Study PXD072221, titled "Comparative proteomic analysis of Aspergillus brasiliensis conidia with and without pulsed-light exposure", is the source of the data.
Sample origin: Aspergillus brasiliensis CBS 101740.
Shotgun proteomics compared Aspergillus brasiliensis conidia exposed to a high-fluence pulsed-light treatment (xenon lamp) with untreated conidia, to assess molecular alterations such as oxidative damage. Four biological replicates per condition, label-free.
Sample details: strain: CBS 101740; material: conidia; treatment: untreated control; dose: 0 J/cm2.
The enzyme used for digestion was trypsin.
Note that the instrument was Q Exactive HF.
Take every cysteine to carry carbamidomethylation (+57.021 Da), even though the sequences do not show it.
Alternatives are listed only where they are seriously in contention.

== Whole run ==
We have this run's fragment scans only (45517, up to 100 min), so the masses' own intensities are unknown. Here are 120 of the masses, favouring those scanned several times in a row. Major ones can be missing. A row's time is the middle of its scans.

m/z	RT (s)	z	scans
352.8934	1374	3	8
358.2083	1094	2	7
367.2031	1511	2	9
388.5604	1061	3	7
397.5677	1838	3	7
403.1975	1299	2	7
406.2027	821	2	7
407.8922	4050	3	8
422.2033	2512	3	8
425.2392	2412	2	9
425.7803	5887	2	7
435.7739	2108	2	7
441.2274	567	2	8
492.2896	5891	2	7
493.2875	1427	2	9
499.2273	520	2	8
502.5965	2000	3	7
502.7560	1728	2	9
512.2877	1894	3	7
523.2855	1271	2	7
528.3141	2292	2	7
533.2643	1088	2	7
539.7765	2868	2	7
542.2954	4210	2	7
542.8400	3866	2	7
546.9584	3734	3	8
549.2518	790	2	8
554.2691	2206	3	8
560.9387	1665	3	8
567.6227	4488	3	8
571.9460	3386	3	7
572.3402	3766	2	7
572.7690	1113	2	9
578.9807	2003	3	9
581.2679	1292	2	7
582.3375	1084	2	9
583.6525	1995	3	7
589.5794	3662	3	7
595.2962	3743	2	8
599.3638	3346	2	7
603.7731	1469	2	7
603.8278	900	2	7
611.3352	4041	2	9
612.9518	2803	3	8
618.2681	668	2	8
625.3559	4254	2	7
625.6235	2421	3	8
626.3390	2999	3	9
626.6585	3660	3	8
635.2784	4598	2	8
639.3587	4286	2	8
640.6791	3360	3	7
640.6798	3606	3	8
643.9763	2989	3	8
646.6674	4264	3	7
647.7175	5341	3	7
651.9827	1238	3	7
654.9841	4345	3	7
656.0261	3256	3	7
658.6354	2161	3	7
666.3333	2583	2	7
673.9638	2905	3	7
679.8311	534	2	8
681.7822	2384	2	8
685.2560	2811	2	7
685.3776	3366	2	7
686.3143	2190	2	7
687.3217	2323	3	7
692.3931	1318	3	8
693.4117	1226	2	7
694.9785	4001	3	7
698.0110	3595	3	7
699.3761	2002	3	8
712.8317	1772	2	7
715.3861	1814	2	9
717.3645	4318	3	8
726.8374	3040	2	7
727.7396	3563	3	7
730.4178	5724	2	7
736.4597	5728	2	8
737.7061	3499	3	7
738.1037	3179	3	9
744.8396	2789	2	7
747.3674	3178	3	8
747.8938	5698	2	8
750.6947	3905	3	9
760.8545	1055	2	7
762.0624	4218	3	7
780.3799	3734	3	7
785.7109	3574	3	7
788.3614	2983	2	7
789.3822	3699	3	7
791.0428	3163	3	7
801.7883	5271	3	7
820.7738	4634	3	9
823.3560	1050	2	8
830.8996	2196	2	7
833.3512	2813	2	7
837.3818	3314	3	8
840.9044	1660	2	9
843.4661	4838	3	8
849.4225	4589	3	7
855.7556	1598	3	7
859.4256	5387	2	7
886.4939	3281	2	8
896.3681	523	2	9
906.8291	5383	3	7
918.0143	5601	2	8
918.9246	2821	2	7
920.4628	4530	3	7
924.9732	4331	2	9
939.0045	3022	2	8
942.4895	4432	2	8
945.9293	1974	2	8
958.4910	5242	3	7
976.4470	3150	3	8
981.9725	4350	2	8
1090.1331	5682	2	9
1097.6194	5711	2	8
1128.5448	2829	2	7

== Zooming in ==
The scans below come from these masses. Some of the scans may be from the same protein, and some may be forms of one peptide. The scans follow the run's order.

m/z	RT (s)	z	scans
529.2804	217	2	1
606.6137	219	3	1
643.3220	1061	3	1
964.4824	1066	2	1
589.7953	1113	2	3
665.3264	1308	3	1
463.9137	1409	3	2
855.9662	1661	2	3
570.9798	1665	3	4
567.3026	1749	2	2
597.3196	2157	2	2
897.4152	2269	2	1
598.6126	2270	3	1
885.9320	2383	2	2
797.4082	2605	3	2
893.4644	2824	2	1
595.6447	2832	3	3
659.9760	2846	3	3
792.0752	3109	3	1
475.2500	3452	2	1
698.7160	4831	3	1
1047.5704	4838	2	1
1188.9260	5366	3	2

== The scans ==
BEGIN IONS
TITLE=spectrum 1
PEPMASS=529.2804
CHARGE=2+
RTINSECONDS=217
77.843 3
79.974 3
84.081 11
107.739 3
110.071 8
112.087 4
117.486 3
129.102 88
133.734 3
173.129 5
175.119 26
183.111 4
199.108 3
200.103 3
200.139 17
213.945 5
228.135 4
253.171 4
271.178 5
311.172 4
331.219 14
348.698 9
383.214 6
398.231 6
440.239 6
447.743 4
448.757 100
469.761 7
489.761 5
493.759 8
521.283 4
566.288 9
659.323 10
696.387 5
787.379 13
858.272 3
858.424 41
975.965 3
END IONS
Interpreted peaks:
175.119  y1
383.214  y3
659.323  y5
787.379  y6
858.424  y7
493.759  y8++
200.139  b2
271.178  b3
183.111  b2-NH3
253.171  b3-H2O
84.081  imm K-NH3
110.071  imm H
112.087  imm R-NH3
Putative peptide: AKAQEFAHR
Assignment confidence: 99%
Alternatives: n/a

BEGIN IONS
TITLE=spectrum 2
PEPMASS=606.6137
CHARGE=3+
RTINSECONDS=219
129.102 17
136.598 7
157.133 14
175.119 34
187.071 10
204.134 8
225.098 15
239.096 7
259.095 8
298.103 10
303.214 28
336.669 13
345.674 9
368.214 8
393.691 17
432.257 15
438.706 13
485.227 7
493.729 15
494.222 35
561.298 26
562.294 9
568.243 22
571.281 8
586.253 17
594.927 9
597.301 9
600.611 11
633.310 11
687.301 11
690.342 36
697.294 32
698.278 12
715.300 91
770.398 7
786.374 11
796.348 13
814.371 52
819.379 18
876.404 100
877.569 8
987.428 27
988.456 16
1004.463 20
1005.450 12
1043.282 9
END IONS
Interpreted peaks:
175.119  y1
303.214  y2
432.257  y3
561.298  y4
690.342  y5
345.674  y5++
819.379  y6
876.404  y7
438.706  y7++
1004.463  y8
187.071  b2
586.253  b6
715.300  b7
814.371  b8
336.669  y5-H2O++
987.428  y8-NH3
493.729  y8-H2O++
494.222  y8-NH3++
568.243  b6-H2O
697.294  b7-H2O
698.278  b7-NH3
687.301  a7
786.374  a8
600.611  prec-H2O+++
259.095  internal-D[+14.0157]E
Putative peptide: EGGRGD[+14.0157]EVQGEEEEKR
Assignment confidence: 45%
Alternatives: EGGR[+14.0157]GDEVQGEEEEKR 25%; E[+14.0157]GGRGDEVQGEEEEKR 15%
Localization is not certain.

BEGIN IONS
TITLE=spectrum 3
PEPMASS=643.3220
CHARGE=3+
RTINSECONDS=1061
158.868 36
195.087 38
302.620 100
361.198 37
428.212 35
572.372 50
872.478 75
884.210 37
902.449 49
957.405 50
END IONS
Interpreted peaks:
572.372  y5
872.478  y8
195.087  b2
957.405  b10
Putative peptide: GHLTAM[+15.9949]TGDGVNDAPSLKK
Assignment confidence: 60%
Alternatives: n/a

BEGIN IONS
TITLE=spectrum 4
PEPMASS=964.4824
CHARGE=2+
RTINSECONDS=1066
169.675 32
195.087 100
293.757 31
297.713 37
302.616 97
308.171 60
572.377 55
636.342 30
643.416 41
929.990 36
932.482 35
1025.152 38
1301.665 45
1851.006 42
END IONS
Interpreted peaks:
572.377  y5
643.416  y6
1301.665  y13
195.087  b2
308.171  b3
932.482  prec-CH4SO++
Putative peptide: GHLTAM[+15.9949]TGDGVNDAPSLKK
Assignment confidence: 90%
Alternatives: n/a

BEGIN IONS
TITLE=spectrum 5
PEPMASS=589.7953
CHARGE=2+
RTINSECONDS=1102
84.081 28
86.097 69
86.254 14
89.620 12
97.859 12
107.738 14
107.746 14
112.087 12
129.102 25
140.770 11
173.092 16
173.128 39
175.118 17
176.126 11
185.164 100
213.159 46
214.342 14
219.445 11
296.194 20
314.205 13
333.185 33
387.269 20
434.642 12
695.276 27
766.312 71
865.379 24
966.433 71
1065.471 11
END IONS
Interpreted peaks:
175.118  y1
333.185  y3
695.276  y6
766.312  y7
865.379  y8
966.433  y9
213.159  b2
314.205  b3
296.194  b3-H2O
185.164  a2
86.097  imm L/I
112.087  imm R-NH3
Putative peptide: IVTVASCDGTR
Assignment confidence: 99%
Alternatives: n/a

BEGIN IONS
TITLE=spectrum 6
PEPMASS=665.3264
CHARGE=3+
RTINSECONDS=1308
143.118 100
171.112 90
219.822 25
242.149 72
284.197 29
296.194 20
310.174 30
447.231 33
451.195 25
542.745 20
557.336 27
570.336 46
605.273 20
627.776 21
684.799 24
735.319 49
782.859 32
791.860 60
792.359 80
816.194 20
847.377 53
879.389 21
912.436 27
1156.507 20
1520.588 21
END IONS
Interpreted peaks:
310.174  y2
447.231  y3
879.389  y7
627.776  y10++
684.799  y11++
735.319  y12++
791.860  y13++
912.436  y15++
171.112  b2
284.197  b3
782.859  y13-H2O++
847.377  y14-NH3++
143.118  a2
242.149  internal-LQ
792.359  y13++ 13C
Putative peptide: AVLQLTNCSKETSDHYK
Assignment confidence: 99%
Alternatives: n/a

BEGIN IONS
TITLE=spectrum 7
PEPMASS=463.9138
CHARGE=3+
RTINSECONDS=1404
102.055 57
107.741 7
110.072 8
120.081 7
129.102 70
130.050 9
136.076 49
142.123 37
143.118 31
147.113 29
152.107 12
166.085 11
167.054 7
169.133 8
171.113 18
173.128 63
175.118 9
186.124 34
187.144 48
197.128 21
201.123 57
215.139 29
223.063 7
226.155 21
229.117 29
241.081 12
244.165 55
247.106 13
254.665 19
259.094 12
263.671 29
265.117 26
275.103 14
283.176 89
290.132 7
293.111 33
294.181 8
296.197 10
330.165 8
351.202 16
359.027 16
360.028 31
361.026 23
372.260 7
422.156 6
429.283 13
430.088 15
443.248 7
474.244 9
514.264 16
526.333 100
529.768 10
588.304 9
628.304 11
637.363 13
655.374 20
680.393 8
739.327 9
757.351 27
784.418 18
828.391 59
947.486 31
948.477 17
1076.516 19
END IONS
Interpreted peaks:
147.113  y1
244.165  y2
372.260  y3
429.283  y4
526.333  y5
263.671  y5++
655.374  y6
784.418  y7
947.486  y8
474.244  y8++
1076.516  y9
588.304  y10++
215.139  b2
443.248  b4
129.102  y1-H2O
226.155  y2-H2O
637.363  y6-H2O
197.128  b2-H2O
296.197  b3-H2O
187.144  a2
283.176  internal-PGK
330.165  internal-TVE
422.156  internal-EYE
102.055  imm E
136.076  imm Y
Putative peptide: LTVEYEEPGKPK
Assignment confidence: 99%
Alternatives: n/a
Probable co-eluting peptide: VAENYGFK [z=2] - b2 171.113, y2 294.181, y3 351.202, y4 514.264, y5 628.304, y6 757.351, y7 828.391

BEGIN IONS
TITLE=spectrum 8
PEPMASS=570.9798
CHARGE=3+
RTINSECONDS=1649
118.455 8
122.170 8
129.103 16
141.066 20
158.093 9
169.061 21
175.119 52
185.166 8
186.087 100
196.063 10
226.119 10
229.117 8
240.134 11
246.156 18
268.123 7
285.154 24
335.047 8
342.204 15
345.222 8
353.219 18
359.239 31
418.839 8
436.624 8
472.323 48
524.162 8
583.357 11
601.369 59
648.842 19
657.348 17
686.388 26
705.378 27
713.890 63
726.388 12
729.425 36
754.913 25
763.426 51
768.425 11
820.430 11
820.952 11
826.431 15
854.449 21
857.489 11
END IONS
Interpreted peaks:
175.119  y1
246.156  y2
359.239  y3
472.323  y4
601.369  y5
729.425  y6
857.489  y7
657.348  y11++
713.890  y12++
763.426  y13++
186.087  b2
285.154  b3
726.388  b7
854.449  b8
583.357  y5-H2O
705.378  y12-NH3++
754.913  y13-NH3++
169.061  b2-NH3
158.093  a2
Putative peptide: ANVIRDGQQQEILAR
Assignment confidence: 99%
Alternatives: n/a

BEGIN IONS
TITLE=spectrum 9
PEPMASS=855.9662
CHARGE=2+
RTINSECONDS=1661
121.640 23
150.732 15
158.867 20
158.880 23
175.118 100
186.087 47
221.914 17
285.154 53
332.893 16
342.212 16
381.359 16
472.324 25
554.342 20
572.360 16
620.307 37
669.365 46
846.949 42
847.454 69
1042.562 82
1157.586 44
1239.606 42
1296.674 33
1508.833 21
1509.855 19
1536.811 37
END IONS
Same neutral mass as scan 8, in a different charge state and at about the same time. Recurring here: that scan's b2, b3, y1 and y4.
Interpreted peaks:
175.118  y1
472.324  y4
1042.562  y9
1157.586  y10
186.087  b2
285.154  b3
554.342  b5
669.365  b6
1239.606  b11
620.307  b11++
1536.811  b14
342.212  y3-NH3
1296.674  y11-NH3
847.454  prec-NH3++
Putative peptide: ANVIRDGQQQEILAR
Assignment confidence: 90%
Alternatives: n/a

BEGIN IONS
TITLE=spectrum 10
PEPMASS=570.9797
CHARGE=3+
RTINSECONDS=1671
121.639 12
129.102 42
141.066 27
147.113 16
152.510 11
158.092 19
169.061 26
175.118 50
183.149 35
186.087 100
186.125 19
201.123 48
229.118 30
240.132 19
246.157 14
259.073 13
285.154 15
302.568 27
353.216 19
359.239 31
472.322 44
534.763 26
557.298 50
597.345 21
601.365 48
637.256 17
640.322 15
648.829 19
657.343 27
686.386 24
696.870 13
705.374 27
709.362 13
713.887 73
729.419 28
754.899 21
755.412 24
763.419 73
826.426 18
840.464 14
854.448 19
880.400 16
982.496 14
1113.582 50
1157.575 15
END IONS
The same precursor as scan 8 and at about the same time. Shared peaks include scan 8's y2, y3, y4, y5, y6, y11++, y12++ and y13++.
Interpreted peaks:
175.118  y1
246.157  y2
359.239  y3
472.322  y4
601.365  y5
729.419  y6
1157.575  y10
657.343  y11++
713.887  y12++
763.419  y13++
186.087  b2
285.154  b3
854.448  b8
982.496  b9
840.464  y7-NH3
648.829  y11-NH3++
705.374  y12-NH3++
754.899  y13-NH3++
169.061  b2-NH3
709.362  b7-NH3
158.092  a2
Putative peptide: ANVIRDGQQQEILAR
Assignment confidence: 99%
Alternatives: n/a

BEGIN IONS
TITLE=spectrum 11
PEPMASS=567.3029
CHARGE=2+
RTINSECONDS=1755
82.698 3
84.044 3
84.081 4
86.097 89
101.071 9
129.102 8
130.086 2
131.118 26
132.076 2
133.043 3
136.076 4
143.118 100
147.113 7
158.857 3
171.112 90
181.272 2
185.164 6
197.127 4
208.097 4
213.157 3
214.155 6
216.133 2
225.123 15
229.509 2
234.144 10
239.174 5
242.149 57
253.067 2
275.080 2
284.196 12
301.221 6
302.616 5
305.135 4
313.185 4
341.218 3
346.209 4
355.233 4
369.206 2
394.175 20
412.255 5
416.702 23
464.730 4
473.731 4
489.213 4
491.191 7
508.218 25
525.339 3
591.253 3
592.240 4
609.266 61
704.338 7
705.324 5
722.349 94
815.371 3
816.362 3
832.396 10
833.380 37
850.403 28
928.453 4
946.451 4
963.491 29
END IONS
Relative to scan 6, this peptide measures about 860.37 Da lighter. Recurring here: that scan's b2 and b3. Moved by the same mass, divided by the ion's charge: scan 6's y12++ to 305.135 (y5++ here).
Interpreted peaks:
147.113  y1
234.144  y2
394.175  y3
508.218  y4
609.266  y5
305.135  y5++
722.349  y6
850.403  y7
963.491  y8
171.112  b2
284.196  b3
412.255  b4
525.339  b5
129.102  y1-H2O
130.086  y1-NH3
216.133  y2-H2O
491.191  y4-NH3
591.253  y5-H2O
592.240  y5-NH3
704.338  y6-H2O
705.324  y6-NH3
832.396  y7-H2O
833.380  y7-NH3
416.702  y7-H2O++
473.731  y8-NH3++
143.118  a2
185.164  internal-VL-CO
213.157  internal-VL
214.155  internal-LQ-CO
242.149  internal-LQ
275.080  internal-NC
341.218  internal-VLQ
355.233  internal-LQL
489.213  internal-LTNC
84.044  imm Q-NH3
84.081  imm K-NH3
86.097  imm L/I
101.071  imm Q
133.043  imm C(cam)
Putative peptide: AVLQLTNCSK
Assignment confidence: 99%
Alternatives: n/a

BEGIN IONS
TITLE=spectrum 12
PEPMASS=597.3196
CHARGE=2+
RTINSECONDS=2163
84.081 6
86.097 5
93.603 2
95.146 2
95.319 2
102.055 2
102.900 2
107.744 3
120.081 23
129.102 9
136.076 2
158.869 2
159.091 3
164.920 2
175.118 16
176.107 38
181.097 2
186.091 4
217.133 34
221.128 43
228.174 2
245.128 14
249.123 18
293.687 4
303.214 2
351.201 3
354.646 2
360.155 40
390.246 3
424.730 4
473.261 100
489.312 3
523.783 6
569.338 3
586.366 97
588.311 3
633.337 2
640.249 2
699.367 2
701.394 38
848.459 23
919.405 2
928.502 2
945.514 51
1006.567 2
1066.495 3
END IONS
Interpreted peaks:
175.118  y1
303.214  y2
390.246  y3
489.312  y4
586.366  y5
293.687  y5++
701.394  y6
351.201  y6++
848.459  y7
424.730  y7++
945.514  y8
473.261  y8++
523.783  y9++
249.123  b2
569.338  y5-NH3
221.128  a2
588.311  prec-H2O++
217.133  internal-PF-CO
245.128  internal-PF
360.155  internal-PFD
84.081  imm K-NH3
120.081  imm F
Putative peptide: FTPFDPVSKR
Assignment confidence: 99%
Alternatives: n/a

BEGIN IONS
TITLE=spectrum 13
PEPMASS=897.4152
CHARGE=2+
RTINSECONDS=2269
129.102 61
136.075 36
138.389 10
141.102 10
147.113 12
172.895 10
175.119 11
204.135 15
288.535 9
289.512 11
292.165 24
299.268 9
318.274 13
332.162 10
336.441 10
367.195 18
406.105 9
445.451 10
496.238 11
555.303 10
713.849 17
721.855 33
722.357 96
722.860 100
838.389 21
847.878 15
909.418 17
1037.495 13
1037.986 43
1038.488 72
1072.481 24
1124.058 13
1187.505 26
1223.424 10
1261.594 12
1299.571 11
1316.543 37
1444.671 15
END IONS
Interpreted peaks:
147.113  y1
204.135  y2
367.195  y3
496.238  y4
838.389  y7
909.418  y8
1072.481  y9
1187.505  y10
1316.543  y11
1444.671  y12
847.878  y14++
129.102  y1-H2O
332.162  b3-H2O
136.075  imm Y
Putative peptide: VSYKEDYANLDEYGK
Assignment confidence: 99%
Alternatives: n/a

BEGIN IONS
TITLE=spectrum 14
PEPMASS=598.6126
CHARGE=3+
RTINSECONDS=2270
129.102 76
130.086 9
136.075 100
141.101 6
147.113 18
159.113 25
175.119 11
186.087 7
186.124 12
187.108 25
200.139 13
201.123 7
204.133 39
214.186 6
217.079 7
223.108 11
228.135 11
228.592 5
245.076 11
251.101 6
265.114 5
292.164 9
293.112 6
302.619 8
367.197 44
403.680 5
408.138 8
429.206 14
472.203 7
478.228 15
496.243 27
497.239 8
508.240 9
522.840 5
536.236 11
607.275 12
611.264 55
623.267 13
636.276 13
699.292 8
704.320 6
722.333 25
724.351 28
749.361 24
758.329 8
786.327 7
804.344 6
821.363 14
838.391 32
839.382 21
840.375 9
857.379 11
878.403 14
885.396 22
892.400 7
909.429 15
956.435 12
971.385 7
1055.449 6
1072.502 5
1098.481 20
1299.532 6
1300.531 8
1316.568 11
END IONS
Same neutral mass as scan 13, in a different charge state and at about the same time. The peaks in common include scan 13's y1, y2, y3, y4, y7, y8, y9 and y11.
Interpreted peaks:
147.113  y1
204.133  y2
367.197  y3
496.243  y4
611.264  y5
724.351  y6
838.391  y7
909.429  y8
1072.502  y9
1316.568  y11
187.108  b2
722.333  b6
885.396  b7
956.435  b8
129.102  y1-H2O
130.086  y1-NH3
186.124  y2-H2O
478.228  y4-H2O
821.363  y7-NH3
892.400  y8-NH3
1055.449  y9-NH3
1299.532  y11-NH3
704.320  b6-H2O
159.113  a2
186.087  internal-AN
200.139  internal-NL-CO
223.108  internal-SY-CO
228.135  internal-NL
245.076  internal-ED
251.101  internal-SY
292.164  internal-YK
293.112  internal-EY
408.138  internal-EDY
472.203  internal-NLDE
508.240  internal-SYKE
536.236  internal-YKED
136.075  imm Y
1300.531  y11-NH3 13C
Putative peptide: VSYKEDYANLDEYGK
Assignment confidence: 99%
Alternatives: n/a

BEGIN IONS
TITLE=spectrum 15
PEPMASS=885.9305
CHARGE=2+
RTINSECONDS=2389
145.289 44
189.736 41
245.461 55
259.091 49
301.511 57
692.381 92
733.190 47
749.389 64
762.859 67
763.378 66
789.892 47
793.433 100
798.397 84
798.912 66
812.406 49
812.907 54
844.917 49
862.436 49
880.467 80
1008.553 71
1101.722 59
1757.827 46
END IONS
Interpreted peaks:
692.381  b6
793.433  b7
880.467  b8
1008.553  b9
762.859  b13++
812.406  b14++
862.436  b8-H2O
812.907  b14++ 13C
Putative peptide: GRFFLATSKEEEEVE
Assignment confidence: 90%
Alternatives: n/a

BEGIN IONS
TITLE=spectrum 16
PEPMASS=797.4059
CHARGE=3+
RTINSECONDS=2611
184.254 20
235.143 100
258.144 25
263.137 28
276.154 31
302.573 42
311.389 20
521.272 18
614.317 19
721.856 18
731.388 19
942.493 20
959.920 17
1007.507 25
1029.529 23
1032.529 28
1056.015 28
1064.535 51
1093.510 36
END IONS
Interpreted peaks:
276.154  y2
731.388  y7
1093.510  y11
1007.507  y20++
1064.535  y21++
263.137  b2
258.144  y2-H2O
1032.529  y21-CH4SO++
1056.015  y21-NH3++
235.143  a2
Putative peptide: VYNSDKLIHGGLSGAM[+15.9949]AGDLVEK
Assignment confidence: 60%
Alternatives: n/a

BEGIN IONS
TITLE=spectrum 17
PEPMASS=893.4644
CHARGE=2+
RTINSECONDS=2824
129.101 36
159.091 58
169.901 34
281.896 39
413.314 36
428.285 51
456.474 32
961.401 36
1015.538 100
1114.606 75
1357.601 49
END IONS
Interpreted peaks:
428.285  y4
1015.538  y9
1114.606  y10
129.101  y1-H2O
159.091  imm W
Putative peptide: AGWNELVSEKENPIAK with an M+1 precursor
Assignment confidence: 60%
Alternatives: n/a

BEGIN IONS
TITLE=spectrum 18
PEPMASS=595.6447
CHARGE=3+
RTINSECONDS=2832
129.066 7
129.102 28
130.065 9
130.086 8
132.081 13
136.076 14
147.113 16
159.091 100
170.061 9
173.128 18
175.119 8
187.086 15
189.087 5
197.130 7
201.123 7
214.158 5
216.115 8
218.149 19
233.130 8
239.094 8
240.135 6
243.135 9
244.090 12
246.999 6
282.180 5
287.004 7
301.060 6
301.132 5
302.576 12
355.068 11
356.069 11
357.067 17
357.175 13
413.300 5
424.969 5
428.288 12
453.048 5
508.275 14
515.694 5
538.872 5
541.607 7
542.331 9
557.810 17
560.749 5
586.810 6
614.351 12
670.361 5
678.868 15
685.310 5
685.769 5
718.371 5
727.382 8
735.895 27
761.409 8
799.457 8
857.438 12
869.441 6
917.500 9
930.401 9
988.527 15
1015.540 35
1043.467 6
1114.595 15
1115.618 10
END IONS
Interpreted peaks:
147.113  y1
218.149  y2
428.288  y4
542.331  y5
799.457  y7
1015.540  y9
508.275  y9++
557.810  y10++
614.351  y11++
678.868  y12++
735.895  y13++
857.438  y15++
129.066  b2
129.102  y1-H2O
130.086  y1-NH3
201.123  y2-NH3
670.361  y12-NH3++
727.382  y13-NH3++
243.135  internal-EL
282.180  internal-PIA
301.132  internal-WN
357.175  internal-NEL
159.091  imm W
Putative peptide: AGWNELVSEKENPIAK
Assignment confidence: 99%
Alternatives: n/a

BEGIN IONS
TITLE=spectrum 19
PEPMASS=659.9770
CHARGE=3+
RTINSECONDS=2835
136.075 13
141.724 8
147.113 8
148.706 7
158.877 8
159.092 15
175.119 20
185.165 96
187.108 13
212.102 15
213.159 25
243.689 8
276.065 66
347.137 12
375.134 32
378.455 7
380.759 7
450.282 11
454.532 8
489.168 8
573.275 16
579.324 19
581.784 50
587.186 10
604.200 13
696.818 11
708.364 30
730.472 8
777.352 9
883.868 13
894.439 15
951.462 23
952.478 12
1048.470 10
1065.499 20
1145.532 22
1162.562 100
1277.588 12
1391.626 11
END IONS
Interpreted peaks:
175.119  y1
450.282  y3
579.324  y4
708.364  y5
894.439  y6
951.462  y7
1065.499  y8
1162.562  y9
581.784  y9++
1277.588  y10
1391.626  y11
213.159  b2
1048.470  y8-NH3
1145.532  y9-NH3
573.275  y9-NH3++
185.165  a2
212.102  internal-PN
276.065  internal-CD
375.134  internal-CDV
159.092  imm W
Putative peptide: VICDVNDPNGWEEFKR
Assignment confidence: 99%
Alternatives: n/a

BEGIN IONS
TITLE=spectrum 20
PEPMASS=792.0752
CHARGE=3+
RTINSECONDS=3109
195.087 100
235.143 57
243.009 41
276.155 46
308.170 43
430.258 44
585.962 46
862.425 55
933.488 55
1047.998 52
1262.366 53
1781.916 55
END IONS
Interpreted peaks:
276.155  y2
862.425  y8
933.488  b8
235.143  a2
308.170  internal-IHG
Putative peptide: VYNSDKLIHGGLSGAMAGDLVEK
Assignment confidence: 60%
Alternatives: n/a

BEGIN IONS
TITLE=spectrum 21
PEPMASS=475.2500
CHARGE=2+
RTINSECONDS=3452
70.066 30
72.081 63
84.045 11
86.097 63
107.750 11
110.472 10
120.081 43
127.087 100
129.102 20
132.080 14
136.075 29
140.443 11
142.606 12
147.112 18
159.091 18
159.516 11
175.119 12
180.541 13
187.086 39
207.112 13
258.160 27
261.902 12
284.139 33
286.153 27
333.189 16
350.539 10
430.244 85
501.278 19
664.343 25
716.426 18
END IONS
Interpreted peaks:
147.112  y1
333.189  y2
430.244  y3
501.278  y4
664.343  y5
286.153  b2
129.102  y1-H2O
258.160  a2
284.139  internal-PW
70.066  imm P
72.081  imm V
136.075  imm Y
159.091  imm W
Putative peptide: VWYAPWK
Assignment confidence: 99%
Alternatives: n/a

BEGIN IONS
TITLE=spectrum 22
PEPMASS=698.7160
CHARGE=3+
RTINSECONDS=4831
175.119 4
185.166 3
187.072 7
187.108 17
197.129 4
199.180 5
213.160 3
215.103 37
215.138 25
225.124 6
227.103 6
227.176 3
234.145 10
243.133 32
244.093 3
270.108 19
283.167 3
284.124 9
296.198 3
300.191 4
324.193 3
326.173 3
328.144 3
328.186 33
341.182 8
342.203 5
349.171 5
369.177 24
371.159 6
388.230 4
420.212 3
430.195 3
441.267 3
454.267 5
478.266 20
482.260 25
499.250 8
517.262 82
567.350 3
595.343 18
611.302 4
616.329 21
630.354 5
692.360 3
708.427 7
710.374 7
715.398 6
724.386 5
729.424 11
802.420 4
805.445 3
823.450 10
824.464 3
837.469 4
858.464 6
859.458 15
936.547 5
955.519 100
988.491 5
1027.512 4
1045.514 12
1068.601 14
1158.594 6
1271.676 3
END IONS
Interpreted peaks:
234.145  y2
349.171  y3
420.212  y4
517.262  y5
616.329  y6
715.398  y7
802.420  y8
859.458  y9
988.491  y10
1045.514  y11
1158.594  y12
1271.676  y13
243.133  b2
342.203  b3
611.302  b6
710.374  b7
823.450  b8
936.547  b9
499.250  y5-H2O
1027.512  y11-H2O
225.124  b2-H2O
324.193  b3-H2O
478.266  b5-H2O
692.360  b7-H2O
805.445  b8-H2O
215.138  a2
185.166  internal-LV-CO
187.072  internal-GE
187.108  internal-SV
197.129  internal-VP
199.180  internal-II-CO
213.160  internal-LV
215.103  internal-DV
227.176  internal-II
244.093  internal-GEG
270.108  internal-PGD
284.124  internal-PAD
296.198  internal-VVP
328.186  internal-DVI
369.177  internal-VPGD
441.267  internal-DVII
482.260  internal-PGDVI
595.343  internal-PGDVII
Putative peptide: ELVPGDVIIIGEGSVVPADSK
Assignment confidence: 99%
Alternatives: n/a

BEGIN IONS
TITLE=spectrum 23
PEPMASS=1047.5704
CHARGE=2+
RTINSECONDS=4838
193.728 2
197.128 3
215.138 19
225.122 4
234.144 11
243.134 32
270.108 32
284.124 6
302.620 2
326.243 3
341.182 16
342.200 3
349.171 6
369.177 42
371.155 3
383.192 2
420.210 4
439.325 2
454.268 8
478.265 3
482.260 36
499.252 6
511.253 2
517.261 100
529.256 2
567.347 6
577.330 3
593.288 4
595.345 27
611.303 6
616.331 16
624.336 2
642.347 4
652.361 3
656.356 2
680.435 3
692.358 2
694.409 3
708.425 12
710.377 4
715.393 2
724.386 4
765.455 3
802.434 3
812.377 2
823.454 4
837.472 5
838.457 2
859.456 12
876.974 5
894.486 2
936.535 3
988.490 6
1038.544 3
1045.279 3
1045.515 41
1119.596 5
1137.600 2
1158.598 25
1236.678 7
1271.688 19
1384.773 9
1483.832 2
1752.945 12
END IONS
The same neutral mass as scan 22, in a different charge state and at about the same time. The peaks in common include scan 22's y6, y7, y8, y9, y10, y11, y12 and y13.
Interpreted peaks:
234.144  y2
349.171  y3
420.210  y4
517.261  y5
616.331  y6
715.393  y7
802.434  y8
859.456  y9
988.490  y10
1045.515  y11
1158.598  y12
1271.688  y13
1384.773  y14
1483.832  y15
1752.945  y18
876.974  y18++
243.134  b2
342.200  b3
611.303  b6
710.377  b7
823.454  b8
936.535  b9
499.252  y5-H2O
225.122  b2-H2O
478.265  b5-H2O
593.288  b6-H2O
692.358  b7-H2O
215.138  a2
197.128  internal-VP
270.108  internal-PGD
284.124  internal-PAD
326.243  internal-VII
369.177  internal-VPGD
371.155  internal-PADS
383.192  internal-VPAD
439.325  internal-VIII
482.260  internal-PGDVI
595.345  internal-PGDVII
Putative peptide: ELVPGDVIIIGEGSVVPADSK
Assignment confidence: 99%
Alternatives: n/a

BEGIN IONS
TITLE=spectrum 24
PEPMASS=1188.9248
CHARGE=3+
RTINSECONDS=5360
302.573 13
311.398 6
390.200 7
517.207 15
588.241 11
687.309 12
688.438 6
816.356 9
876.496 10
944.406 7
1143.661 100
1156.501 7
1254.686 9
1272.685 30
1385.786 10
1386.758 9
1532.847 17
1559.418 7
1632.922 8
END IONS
Interpreted peaks:
876.496  y8
1143.661  y11
1272.685  y12
1385.786  y13
1532.847  y14
517.207  b5
588.241  b6
687.309  b7
816.356  b8
944.406  b10
1254.686  y12-H2O
1156.501  b12-H2O
390.200  internal-FLE
Putative peptide: ADCGIAVEGATEAAQSSSDIVFLEPGLSTIIDSIK
Assignment confidence: 90%
Alternatives: n/a

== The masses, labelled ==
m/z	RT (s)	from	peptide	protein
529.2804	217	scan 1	AKAQEFAHR	Plasma membrane ATPase (A0A1L9UCL1)
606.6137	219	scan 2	EGGRGD[+14.0157]EVQGEEEEKR (site uncertain)	Plasma membrane ATPase (A0A1L9UCL1)
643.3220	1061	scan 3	GHLTAM[+15.9949]TGDGVNDAPSLKK (uncertain)	Plasma membrane ATPase (A0A1L9UCL1), if the peptide is right
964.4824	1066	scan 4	GHLTAM[+15.9949]TGDGVNDAPSLKK	Plasma membrane ATPase (A0A1L9UCL1)
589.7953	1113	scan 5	IVTVASCDGTR	Plasma membrane ATPase (A0A1L9UCL1)
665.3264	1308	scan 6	AVLQLTNCSKETSDHYK	Plasma membrane ATPase (A0A1L9UCL1)
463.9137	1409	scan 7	LTVEYEEPGKPK	Plasma membrane ATPase (A0A1L9UCL1)
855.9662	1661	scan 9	ANVIRDGQQQEILAR	Plasma membrane ATPase (A0A1L9UCL1)
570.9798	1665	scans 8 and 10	ANVIRDGQQQEILAR	Plasma membrane ATPase (A0A1L9UCL1)
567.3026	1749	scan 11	AVLQLTNCSK	Plasma membrane ATPase (A0A1L9UCL1)
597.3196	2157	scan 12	FTPFDPVSKR	Plasma membrane ATPase (A0A1L9UCL1)
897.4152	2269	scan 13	VSYKEDYANLDEYGK	Plasma membrane ATPase (A0A1L9UCL1)
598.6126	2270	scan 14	VSYKEDYANLDEYGK	Plasma membrane ATPase (A0A1L9UCL1)
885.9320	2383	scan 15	GRFFLATSKEEEEVE	Plasma membrane ATPase (A0A1L9UCL1)
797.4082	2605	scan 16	VYNSDKLIHGGLSGAM[+15.9949]AGDLVEK (uncertain)	Plasma membrane ATPase (A0A1L9UCL1), if the peptide is right
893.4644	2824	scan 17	AGWNELVSEKENPIAK with an M+1 precursor (uncertain)	Plasma membrane ATPase (A0A1L9UCL1), if the peptide is right
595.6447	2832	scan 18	AGWNELVSEKENPIAK	Plasma membrane ATPase (A0A1L9UCL1)
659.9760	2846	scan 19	VICDVNDPNGWEEFKR	Plasma membrane ATPase (A0A1L9UCL1)
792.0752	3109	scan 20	VYNSDKLIHGGLSGAMAGDLVEK (uncertain)	Plasma membrane ATPase (A0A1L9UCL1), if the peptide is right
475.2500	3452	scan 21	VWYAPWK	Plasma membrane ATPase (A0A1L9UCL1)
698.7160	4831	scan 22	ELVPGDVIIIGEGSVVPADSK	Plasma membrane ATPase (A0A1L9UCL1)
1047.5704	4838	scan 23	ELVPGDVIIIGEGSVVPADSK	Plasma membrane ATPase (A0A1L9UCL1)
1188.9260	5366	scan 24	ADCGIAVEGATEAAQSSSDIVFLEPGLSTIIDSIK	Plasma membrane ATPase (A0A1L9UCL1)

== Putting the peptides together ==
- Scans 1, 2, 4, 5, 6, 7, 8, 9, 10, 11, 12, 13, 14, 15, 18, 19, 21, 22, 23 and 24: 16 peptides of Plasma membrane ATPase (ASPBRDRAFT_131155, A0A1L9UCL1). These scans cover residues 35-49, 59-81, 122-137, 202-253, 527-547, 557-582, 697-750 and 990-1016 of its 1016 residues. Scans 3, 16, 17 and 20 may belong here too.